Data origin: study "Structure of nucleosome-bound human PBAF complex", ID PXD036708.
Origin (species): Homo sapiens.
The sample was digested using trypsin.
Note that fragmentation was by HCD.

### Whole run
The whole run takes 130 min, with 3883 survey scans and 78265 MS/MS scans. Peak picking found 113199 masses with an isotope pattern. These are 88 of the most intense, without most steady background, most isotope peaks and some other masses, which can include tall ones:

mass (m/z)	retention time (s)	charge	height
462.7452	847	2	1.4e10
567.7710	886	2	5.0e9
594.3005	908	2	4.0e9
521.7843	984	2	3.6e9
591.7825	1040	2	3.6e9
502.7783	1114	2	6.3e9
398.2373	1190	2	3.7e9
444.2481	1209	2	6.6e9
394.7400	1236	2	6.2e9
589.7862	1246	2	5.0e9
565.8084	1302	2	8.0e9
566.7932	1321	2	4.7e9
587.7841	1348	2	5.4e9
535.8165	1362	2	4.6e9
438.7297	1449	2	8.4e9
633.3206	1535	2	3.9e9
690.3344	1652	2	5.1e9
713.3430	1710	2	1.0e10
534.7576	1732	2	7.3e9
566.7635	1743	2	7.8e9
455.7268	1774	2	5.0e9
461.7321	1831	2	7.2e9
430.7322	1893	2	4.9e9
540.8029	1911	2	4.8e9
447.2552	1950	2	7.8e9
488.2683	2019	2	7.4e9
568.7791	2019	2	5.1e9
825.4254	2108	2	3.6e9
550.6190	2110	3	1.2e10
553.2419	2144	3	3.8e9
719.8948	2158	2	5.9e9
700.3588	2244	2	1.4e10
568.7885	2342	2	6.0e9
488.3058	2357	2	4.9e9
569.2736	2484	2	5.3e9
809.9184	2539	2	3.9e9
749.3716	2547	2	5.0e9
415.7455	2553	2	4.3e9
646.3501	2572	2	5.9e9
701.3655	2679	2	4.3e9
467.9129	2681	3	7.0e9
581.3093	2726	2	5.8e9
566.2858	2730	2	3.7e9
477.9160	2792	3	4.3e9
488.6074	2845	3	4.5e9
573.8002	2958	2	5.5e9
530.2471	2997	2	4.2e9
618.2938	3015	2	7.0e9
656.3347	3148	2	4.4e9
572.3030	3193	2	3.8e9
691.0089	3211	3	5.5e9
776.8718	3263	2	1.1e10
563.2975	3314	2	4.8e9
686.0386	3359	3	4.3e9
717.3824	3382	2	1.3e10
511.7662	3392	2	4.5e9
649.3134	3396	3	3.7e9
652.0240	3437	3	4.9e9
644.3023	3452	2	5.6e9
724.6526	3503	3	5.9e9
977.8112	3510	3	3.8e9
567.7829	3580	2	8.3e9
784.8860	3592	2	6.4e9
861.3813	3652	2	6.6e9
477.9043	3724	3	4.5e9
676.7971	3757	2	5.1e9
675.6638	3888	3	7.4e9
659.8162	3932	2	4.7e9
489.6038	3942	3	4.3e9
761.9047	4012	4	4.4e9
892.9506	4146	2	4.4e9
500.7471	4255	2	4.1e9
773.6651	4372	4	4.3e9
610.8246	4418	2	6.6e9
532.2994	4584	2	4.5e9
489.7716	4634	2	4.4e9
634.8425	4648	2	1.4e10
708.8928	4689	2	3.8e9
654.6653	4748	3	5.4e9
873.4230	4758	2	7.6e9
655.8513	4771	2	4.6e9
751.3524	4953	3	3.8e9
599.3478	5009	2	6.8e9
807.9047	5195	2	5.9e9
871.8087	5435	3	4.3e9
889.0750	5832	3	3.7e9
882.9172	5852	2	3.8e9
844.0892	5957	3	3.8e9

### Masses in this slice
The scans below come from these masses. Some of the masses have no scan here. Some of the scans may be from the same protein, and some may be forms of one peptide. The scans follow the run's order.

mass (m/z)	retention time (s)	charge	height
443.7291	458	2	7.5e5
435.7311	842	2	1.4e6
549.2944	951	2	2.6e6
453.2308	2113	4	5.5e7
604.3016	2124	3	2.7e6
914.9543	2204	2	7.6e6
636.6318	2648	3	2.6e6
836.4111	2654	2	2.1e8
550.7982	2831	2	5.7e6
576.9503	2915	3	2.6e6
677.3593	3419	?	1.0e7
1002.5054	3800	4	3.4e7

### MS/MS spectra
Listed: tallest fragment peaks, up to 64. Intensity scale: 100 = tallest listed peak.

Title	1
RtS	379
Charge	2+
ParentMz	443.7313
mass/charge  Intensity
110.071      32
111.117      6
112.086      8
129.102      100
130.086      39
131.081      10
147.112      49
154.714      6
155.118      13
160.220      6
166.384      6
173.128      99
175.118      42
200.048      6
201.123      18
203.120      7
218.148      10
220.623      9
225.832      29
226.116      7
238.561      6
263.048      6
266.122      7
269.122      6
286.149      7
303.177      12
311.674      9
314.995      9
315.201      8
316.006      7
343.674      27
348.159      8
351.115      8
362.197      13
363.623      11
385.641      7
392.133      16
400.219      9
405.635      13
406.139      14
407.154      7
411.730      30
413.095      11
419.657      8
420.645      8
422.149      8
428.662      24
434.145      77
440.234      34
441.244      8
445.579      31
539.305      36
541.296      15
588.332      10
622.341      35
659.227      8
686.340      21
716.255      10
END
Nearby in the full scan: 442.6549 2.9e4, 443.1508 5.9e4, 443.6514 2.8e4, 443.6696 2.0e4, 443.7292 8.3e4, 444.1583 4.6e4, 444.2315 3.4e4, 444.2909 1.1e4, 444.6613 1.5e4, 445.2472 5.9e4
Peak annotations: y1 at 175.118 | y2 at 303.177 | y3 at 440.234 | y4 at 539.305 | y5 at 686.340 | y5²⁺ at 343.674 | y6²⁺ at 400.219 | b2 at 201.123 | b3 at 348.159 | y2-NH3 at 286.149 | y5-CH4SO at 622.341 | y5-CH4SO²⁺ at 311.674 | a2 at 173.128 | precursor-CH4SO²⁺ at 411.730 | imm(H) at 110.071 | imm(R-NH3) at 112.086
Interpretation: SLM[Oxidation]VHQR 99%
Source protein: SWI/SNF-related matrix-associated actin-dependent regulator of chromatin subfamily E member 1 (SMARCE1, Q969G3) (or a close relative)

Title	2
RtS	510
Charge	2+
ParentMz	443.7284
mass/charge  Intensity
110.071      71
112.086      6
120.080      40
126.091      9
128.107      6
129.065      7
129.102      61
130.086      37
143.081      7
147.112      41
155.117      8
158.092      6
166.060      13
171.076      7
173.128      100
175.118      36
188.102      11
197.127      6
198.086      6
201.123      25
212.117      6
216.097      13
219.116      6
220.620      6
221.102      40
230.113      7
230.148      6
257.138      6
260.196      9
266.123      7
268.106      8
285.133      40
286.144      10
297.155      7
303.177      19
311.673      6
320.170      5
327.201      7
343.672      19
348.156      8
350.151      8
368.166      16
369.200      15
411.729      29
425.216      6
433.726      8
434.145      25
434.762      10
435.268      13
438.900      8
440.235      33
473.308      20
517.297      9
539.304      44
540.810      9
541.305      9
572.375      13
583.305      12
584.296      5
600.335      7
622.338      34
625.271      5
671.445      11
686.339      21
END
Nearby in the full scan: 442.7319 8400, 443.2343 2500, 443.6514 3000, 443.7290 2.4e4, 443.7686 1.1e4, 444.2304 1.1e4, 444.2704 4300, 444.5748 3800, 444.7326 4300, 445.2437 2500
Same precursor as scan 1, but 2 min later. Shared peaks include that scan's b2, b3, y1, y2, y3, y4, y5 and y5²⁺.
Peak annotations: y1 at 175.118 | y2 at 303.177 | y3 at 440.235 | y4 at 539.304 | y5 at 686.339 | y5²⁺ at 343.672 | b2 at 201.123 | b3 at 348.156 | y1-NH3 at 158.092 | y5-CH4SO at 622.338 | y5-CH4SO²⁺ at 311.673 | a2 at 173.128 | precursor-CH4SO²⁺ at 411.729 | imm(H) at 110.071 | imm(R-NH3) at 112.086
Interpretation: SLM[Oxidation]VHQR 99%
Source protein: SWI/SNF-related matrix-associated actin-dependent regulator of chromatin subfamily E member 1 (SMARCE1, Q969G3) (or a close relative)

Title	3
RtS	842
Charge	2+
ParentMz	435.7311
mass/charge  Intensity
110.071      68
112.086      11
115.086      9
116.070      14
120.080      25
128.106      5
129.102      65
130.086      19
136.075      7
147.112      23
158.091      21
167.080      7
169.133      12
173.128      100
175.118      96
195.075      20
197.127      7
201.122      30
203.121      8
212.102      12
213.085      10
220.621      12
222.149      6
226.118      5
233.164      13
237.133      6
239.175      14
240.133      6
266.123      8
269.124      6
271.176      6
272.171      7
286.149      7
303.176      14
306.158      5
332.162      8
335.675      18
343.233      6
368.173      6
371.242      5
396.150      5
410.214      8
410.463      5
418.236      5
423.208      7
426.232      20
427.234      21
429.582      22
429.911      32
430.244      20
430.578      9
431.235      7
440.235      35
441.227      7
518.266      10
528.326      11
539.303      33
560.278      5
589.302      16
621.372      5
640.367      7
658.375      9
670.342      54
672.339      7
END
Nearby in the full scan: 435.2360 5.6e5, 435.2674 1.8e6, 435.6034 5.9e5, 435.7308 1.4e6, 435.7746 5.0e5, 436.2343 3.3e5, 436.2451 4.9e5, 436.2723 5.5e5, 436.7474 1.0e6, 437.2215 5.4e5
Compared with scan 2, the neutral mass is about 15.99 Da lighter. Recurring here: that scan's b2, y1, y2, y3 and y4. Moved by the same mass, divided by the ion's charge: that scan's b3 to 332.162, y5 to 670.342, y5²⁺ to 335.675.
Peak annotations: y1 at 175.118 | y2 at 303.176 | y3 at 440.235 | y4 at 539.303 | y5 at 670.342 | y5²⁺ at 335.675 | b2 at 201.122 | b3 at 332.162 | b4 at 431.235 | y1-NH3 at 158.091 | y2-NH3 at 286.149 | y3-NH3 at 423.208 | a2 at 173.128 | internal VH at 237.133 | internal HQ at 266.123 | internal MVH at 368.173 | imm(H) at 110.071 | imm(R-NH3) at 112.086
Interpretation: SLMVHQR 98%
Source protein: SWI/SNF-related matrix-associated actin-dependent regulator of chromatin subfamily E member 1 (SMARCE1, Q969G3) (or a close relative)

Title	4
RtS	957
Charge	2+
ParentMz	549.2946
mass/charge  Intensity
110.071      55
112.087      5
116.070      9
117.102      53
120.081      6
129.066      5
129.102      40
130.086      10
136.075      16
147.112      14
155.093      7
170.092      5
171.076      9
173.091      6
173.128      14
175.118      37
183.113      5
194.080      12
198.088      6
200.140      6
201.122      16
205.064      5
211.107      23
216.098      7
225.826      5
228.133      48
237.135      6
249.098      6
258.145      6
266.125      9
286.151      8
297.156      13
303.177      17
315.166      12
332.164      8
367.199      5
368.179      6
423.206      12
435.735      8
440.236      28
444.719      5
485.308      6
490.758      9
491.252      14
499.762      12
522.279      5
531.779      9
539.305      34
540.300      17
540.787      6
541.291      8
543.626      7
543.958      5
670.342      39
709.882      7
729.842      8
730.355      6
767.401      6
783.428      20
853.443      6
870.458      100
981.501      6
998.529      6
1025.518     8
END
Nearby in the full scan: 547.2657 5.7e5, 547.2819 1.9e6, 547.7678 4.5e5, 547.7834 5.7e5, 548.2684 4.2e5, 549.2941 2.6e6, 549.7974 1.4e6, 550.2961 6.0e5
Compared with scan 3, the neutral mass is about 227.13 Da heavier. Shared peaks include scan 3's y1, y2, y3, y4 and y5.
Peak annotations: y1 at 175.118 | y2 at 303.177 | y3 at 440.236 | y4 at 539.305 | y5 at 670.342 | y6 at 783.428 | y7 at 870.458 | y7²⁺ at 435.735 | y8 at 998.529 | y8²⁺ at 499.762 | b2 at 228.133 | b3 at 315.166 | y2-NH3 at 286.151 | y3-NH3 at 423.206 | y4-NH3 at 522.279 | y7-NH3 at 853.443 | y8-NH3 at 981.501 | y8-H2O²⁺ at 490.758 | y8-NH3²⁺ at 491.252 | b2-NH3 at 211.107 | b3-H2O at 297.156 | a2 at 200.140 | precursor-NH3²⁺ at 540.787 | internal SL-CO at 173.128 | internal SL-H2O at 183.113 | internal QS-H2O at 198.088 | internal SL at 201.122 | internal QS at 216.098 | internal VH at 237.135 | internal HQ at 266.125 | internal SLM at 332.164 | imm(H) at 110.071 | imm(R-NH3) at 112.087 | precursor-NH3²⁺ isotope at 541.291
Interpretation: VQSLMVHQR 99%
Source protein: SWI/SNF-related matrix-associated actin-dependent regulator of chromatin subfamily E member 1 (SMARCE1, Q969G3)

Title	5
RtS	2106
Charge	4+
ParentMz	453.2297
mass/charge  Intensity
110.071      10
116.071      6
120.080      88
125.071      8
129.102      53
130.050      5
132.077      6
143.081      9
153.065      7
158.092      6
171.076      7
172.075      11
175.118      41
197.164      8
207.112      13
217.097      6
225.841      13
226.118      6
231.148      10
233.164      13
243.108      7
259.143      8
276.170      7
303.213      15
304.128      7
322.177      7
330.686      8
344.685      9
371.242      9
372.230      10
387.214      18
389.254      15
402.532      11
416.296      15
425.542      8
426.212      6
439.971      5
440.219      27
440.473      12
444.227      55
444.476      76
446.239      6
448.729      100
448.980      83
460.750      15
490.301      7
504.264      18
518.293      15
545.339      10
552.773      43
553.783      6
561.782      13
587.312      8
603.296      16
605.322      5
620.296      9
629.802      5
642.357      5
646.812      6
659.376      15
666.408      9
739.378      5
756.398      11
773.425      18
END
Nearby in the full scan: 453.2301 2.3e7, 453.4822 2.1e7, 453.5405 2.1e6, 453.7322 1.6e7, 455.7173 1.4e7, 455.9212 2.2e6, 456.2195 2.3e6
Peak annotations: y1 at 175.118 | y2 at 303.213 | y3 at 416.296 | y4 at 545.339 | y5 at 659.376 | y6 at 773.425 | y6²⁺ at 387.214 | y7²⁺ at 460.750 | y8²⁺ at 504.264 | y9²⁺ at 552.773 | y10²⁺ at 603.296 | y10³⁺ at 402.532 | y11²⁺ at 646.812 | b2 at 276.170 | b3 at 389.254 | b4 at 518.293 | b5 at 605.322 | y1-NH3 at 158.092 | y5-NH3 at 642.357 | y6-NH3 at 756.398 | b2-NH3 at 259.143 | b3-H2O at 371.242 | b3-NH3 at 372.230 | b5-H2O at 587.312 | b6-H2O²⁺ at 344.685 | a4 at 490.301 | precursor-H2O⁴⁺ at 448.729 | precursor-NH3⁴⁺ at 448.980 | imm(F) at 120.080
Interpretation: KFLESTD[Dehydrated]SFNNELKR 45% or KFLEST[Dehydrated]DSFNNELKR 40%
The site of the modification is ambiguous.
Source protein: SWI/SNF-related matrix-associated actin-dependent regulator of chromatin subfamily E member 1 (SMARCE1, Q969G3)

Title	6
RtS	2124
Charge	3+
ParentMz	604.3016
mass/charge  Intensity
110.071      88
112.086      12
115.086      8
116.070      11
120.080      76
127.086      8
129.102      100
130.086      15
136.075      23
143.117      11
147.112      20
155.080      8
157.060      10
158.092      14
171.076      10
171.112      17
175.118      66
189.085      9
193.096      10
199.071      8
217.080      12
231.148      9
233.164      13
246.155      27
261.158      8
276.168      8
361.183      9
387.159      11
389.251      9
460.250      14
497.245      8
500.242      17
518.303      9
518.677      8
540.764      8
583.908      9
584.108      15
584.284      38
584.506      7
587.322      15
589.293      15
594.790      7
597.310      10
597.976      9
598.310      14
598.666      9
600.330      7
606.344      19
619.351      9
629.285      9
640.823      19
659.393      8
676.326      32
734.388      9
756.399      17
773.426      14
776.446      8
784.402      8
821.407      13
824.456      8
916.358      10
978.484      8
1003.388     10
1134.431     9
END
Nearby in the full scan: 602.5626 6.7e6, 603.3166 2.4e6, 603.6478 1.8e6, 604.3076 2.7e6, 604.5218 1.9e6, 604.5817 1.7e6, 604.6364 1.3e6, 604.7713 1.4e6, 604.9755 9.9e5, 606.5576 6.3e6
Peak annotations: y1 at 175.118 | y5 at 659.393 | y6 at 756.399 | b2 at 276.168 | b3 at 389.251 | b4 at 518.303 | b7 at 821.407 | y1-NH3 at 158.092 | y10-H2O²⁺ at 594.790 | b5-H2O at 587.322 | precursor-H2O³⁺ at 598.310 | imm(R-NH3) at 112.086 | imm(F) at 120.080
Interpretation: KFLESTDSFN[Ammonia-loss]NELKR 35% or KFLESTDSFNN[Ammonia-loss]ELKR 5% or something unlisted 60%
The site of the modification is ambiguous.
Source protein: SWI/SNF-related matrix-associated actin-dependent regulator of chromatin subfamily E member 1 (SMARCE1, Q969G3), if the peptide is right

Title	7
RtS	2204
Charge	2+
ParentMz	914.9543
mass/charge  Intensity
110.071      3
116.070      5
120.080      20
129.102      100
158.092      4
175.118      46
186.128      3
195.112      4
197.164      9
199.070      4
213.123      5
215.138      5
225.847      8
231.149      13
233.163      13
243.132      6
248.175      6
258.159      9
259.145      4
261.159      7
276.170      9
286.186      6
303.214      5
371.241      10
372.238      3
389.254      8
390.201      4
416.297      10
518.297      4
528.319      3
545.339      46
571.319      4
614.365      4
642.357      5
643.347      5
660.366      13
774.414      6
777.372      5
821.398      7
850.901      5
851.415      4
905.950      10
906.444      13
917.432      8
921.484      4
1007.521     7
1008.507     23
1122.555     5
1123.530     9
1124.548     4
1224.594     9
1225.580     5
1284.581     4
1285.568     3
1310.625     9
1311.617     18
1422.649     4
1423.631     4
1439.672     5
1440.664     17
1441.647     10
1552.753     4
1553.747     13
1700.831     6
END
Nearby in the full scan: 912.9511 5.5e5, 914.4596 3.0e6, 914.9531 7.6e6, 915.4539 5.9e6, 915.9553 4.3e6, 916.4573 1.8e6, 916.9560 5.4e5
Peak annotations: y1 at 175.118 | y2 at 303.214 | y3 at 416.297 | y4 at 545.339 | y5 at 660.366 | y6 at 774.414 | y7 at 921.484 | y8 at 1008.507 | y9 at 1123.530 | y10 at 1224.594 | y11 at 1311.617 | y12 at 1440.664 | y13 at 1553.747 | y13²⁺ at 777.372 | y14 at 1700.831 | y14²⁺ at 850.901 | b2 at 276.170 | b3 at 389.254 | b4 at 518.297 | b7 at 821.398 | b11 at 1284.581 | y1-NH3 at 158.092 | y2-NH3 at 286.186 | y4-NH3 at 528.319 | y5-H2O at 642.357 | y5-NH3 at 643.347 | y12-H2O at 1422.649 | y12-NH3 at 1423.631 | b2-H2O at 258.159 | b2-NH3 at 259.145 | b3-H2O at 371.241 | a2 at 248.175 | precursor-H2O²⁺ at 905.950 | precursor-NH3²⁺ at 906.444 | internal LE-CO at 215.138 | internal FL-CO at 233.163 | internal LE at 243.132 | internal FL at 261.159 | internal FLE at 390.201 | imm(F) at 120.080
Interpretation: KFLESTDSFNN[Deamidated]ELKR 99%
Source protein: SWI/SNF-related matrix-associated actin-dependent regulator of chromatin subfamily E member 1 (SMARCE1, Q969G3)

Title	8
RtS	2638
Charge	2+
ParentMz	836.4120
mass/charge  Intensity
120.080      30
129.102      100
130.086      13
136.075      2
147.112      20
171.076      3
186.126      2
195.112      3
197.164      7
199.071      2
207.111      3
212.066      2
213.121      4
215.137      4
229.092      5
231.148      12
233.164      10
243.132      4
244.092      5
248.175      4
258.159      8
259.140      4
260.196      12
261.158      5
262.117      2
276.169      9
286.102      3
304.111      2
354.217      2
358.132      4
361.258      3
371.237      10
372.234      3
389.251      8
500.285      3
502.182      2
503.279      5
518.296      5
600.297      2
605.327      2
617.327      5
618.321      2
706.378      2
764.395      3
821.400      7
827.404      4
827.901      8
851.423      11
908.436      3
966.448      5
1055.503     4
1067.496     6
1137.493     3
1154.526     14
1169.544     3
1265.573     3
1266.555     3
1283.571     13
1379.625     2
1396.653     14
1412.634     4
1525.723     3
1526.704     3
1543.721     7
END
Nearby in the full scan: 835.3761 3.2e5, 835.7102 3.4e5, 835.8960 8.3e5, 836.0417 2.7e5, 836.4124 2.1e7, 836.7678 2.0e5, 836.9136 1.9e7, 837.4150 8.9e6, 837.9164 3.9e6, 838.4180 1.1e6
Relative to scan 7, this peptide measures about 157.08 Da lighter. Shared peaks include that scan's b2, b3, b4 and b7. Shifted by that mass: scan 7's y5 to 503.279 (y4 here), y6 to 617.327 (y5 here), y7 to 764.395 (y6 here), y8 to 851.423 (y7 here), y9 to 966.448 (y8 here).
Peak annotations: y1 at 147.112 | y2 at 260.196 | y4 at 503.279 | y5 at 617.327 | y6 at 764.395 | y7 at 851.423 | y8 at 966.448 | y9 at 1067.496 | y10 at 1154.526 | y12 at 1396.653 | y13 at 1543.721 | b2 at 276.169 | b3 at 389.251 | b4 at 518.296 | b5 at 605.327 | b6 at 706.378 | b7 at 821.400 | b8 at 908.436 | b9 at 1055.503 | b10 at 1169.544 | b12 at 1412.634 | b13 at 1525.723 | y1-H2O at 129.102 | y1-NH3 at 130.086 | y5-NH3 at 600.297 | y10-NH3 at 1137.493 | y12-NH3 at 1379.625 | y13-NH3 at 1526.704 | b2-H2O at 258.159 | b2-NH3 at 259.140 | b4-H2O at 500.285 | b11-H2O at 1265.573 | b11-NH3 at 1266.555 | a2 at 248.175 | a3 at 361.258 | precursor-H2O²⁺ at 827.404 | precursor-NH3²⁺ at 827.901 | internal LE-CO at 215.137 | internal NN at 229.092 | internal FL-CO at 233.164 | internal LE at 243.132 | internal NE at 244.092 | internal FL at 261.158 | internal FN at 262.117 | internal STD-H2O at 286.102 | internal STD at 304.111 | internal NNE at 358.132 | imm(F) at 120.080
Interpretation: KFLESTDSFNNELK 99%
Source protein: SWI/SNF-related matrix-associated actin-dependent regulator of chromatin subfamily E member 1 (SMARCE1, Q969G3)

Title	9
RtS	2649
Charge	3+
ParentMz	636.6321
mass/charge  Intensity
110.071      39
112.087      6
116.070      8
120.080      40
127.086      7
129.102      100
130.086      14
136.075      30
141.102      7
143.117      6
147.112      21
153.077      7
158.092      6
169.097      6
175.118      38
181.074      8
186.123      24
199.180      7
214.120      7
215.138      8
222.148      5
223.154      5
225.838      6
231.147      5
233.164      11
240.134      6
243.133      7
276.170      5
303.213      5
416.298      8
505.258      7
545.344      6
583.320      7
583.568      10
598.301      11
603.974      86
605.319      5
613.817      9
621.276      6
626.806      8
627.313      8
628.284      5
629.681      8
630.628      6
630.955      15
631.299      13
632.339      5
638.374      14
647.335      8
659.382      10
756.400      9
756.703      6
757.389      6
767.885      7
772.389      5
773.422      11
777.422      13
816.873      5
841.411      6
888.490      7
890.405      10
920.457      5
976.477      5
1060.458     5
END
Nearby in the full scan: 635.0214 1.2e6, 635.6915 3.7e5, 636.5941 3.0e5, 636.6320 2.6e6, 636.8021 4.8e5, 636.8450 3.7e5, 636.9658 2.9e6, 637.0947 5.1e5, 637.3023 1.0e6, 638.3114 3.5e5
Relative to scan 7, this peptide measures about 78.98 Da heavier. Shared peaks include scan 7's b2, y1, y2, y3 and y4. Moved by the same mass, divided by the ion's charge: scan 7's y13²⁺ to 816.873, y14²⁺ to 890.405.
Peak annotations: y1 at 175.118 | y2 at 303.213 | y3 at 416.298 | y4 at 545.344 | y5 at 659.382 | y6 at 773.422 | y13²⁺ at 816.873 | y14²⁺ at 890.405 | b2 at 276.170 | b5 at 605.319 | y1-NH3 at 158.092 | y6-NH3 at 756.400 | y13-H3PO4²⁺ at 767.885 | y14-H3PO4²⁺ at 841.411 | b3-H2O²⁺ at 186.123 | precursor-H3PO4³⁺ at 603.974 | precursor-H2O³⁺ at 630.628 | precursor-NH3³⁺ at 630.955 | imm(R-NH3) at 112.087 | imm(F) at 120.080
Interpretation: KFLESTDS[Phospho]FNNELKR 60% or KFLES[Phospho]TDSFNNELKR 20% or KFLEST[Phospho]DSFNNELKR 15%
The site of the modification is ambiguous.
Source protein: SWI/SNF-related matrix-associated actin-dependent regulator of chromatin subfamily E member 1 (SMARCE1, Q969G3)

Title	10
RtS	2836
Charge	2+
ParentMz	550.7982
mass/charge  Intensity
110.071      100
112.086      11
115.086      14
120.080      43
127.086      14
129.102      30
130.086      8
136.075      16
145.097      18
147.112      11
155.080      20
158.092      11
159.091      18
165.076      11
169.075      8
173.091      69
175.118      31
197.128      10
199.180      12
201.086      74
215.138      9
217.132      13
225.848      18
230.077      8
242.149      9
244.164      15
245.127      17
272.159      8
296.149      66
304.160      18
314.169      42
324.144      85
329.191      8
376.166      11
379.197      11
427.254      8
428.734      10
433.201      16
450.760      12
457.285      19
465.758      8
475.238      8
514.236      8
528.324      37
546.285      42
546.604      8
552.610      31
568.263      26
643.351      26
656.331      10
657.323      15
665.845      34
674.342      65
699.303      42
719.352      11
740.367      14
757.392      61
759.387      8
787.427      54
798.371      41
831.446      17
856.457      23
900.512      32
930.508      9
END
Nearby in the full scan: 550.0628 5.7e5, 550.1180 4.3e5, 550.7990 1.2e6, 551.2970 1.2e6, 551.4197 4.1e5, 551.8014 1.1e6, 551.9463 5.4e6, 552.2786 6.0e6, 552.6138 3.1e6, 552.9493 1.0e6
Peak annotations: y1 at 175.118 | y2 at 304.160 | y3 at 433.201 | y4 at 546.285 | y5 at 674.342 | y6 at 787.427 | y7 at 900.512 | y7²⁺ at 450.760 | b2 at 201.086 | b3 at 314.169 | b4 at 427.254 | y1-NH3 at 158.092 | y5-H2O at 656.331 | y5-NH3 at 657.323 | a2 at 173.091 | imm(R-NH3) at 112.086
Interpretation: AELLQIEER 99%
Source protein: SWI/SNF-related matrix-associated actin-dependent regulator of chromatin subfamily E member 1 (SMARCE1, Q969G3)

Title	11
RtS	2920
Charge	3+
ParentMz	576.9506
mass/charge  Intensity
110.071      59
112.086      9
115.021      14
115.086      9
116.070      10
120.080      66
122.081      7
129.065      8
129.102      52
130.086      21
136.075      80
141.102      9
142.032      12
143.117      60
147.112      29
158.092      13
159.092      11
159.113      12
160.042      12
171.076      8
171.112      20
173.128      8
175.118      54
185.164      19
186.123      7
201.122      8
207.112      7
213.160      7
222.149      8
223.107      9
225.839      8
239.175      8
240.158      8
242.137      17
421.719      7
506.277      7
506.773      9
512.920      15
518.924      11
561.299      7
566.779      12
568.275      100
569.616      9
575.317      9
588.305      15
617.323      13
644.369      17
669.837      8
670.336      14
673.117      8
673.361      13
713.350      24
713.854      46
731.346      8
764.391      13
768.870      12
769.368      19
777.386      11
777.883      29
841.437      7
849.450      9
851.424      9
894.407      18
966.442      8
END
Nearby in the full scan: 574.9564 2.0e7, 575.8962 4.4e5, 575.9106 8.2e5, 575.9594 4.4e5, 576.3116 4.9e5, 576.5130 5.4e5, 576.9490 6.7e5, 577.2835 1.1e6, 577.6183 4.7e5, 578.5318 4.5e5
Peak annotations: y1 at 147.112 | y5 at 617.323 | y6 at 764.391 | y7 at 851.424 | y8 at 966.442 | b4 at 575.317 | y1-H2O at 129.102 | y1-NH3 at 130.086 | b2-H2O²⁺ at 158.092 | imm(F) at 120.080
Interpretation: K[Carbamidomethyl]FLESTDSFNNELK 20% or [Carbamidomethyl]-KFLESTDSFNNELK 15% or something unlisted 65%
The site of the modification is ambiguous.
Source protein: SWI/SNF-related matrix-associated actin-dependent regulator of chromatin subfamily E member 1 (SMARCE1, Q969G3), if the peptide is right

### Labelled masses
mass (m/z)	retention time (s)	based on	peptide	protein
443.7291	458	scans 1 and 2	SLM[Oxidation]VHQR	SMARCE1 (or a close relative)
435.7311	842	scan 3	SLMVHQR	SMARCE1 (or a close relative)
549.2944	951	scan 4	VQSLMVHQR	SMARCE1
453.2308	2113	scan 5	KFLESTD[Dehydrated]SFNNELKR (site uncertain)	SMARCE1
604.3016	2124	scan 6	KFLESTDSFN[Ammonia-loss]NELKR (only a guess)	SMARCE1, if the peptide is right
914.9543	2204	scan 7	KFLESTDSFNN[Deamidated]ELKR	SMARCE1
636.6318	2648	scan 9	KFLESTDS[Phospho]FNNELKR (site uncertain)	SMARCE1
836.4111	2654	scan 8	KFLESTDSFNNELK	SMARCE1
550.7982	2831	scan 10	AELLQIEER	SMARCE1
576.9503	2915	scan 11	K[Carbamidomethyl]FLESTDSFNNELK (only a guess)	SMARCE1, if the peptide is right
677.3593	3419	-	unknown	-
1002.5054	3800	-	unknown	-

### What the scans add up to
- Scans 1, 2, 3, 4, 5, 7, 8, 9 and 10: 5 peptides of SWI/SNF-related matrix-associated actin-dependent regulator of chromatin subfamily E member 1 (SMARCE1, Q969G3). These scans cover residues 231-239, 243-251 and 258-272 of its 411 residues. 1 of the peptides could also come from a close relative. Scans 6 and 11 may belong here too.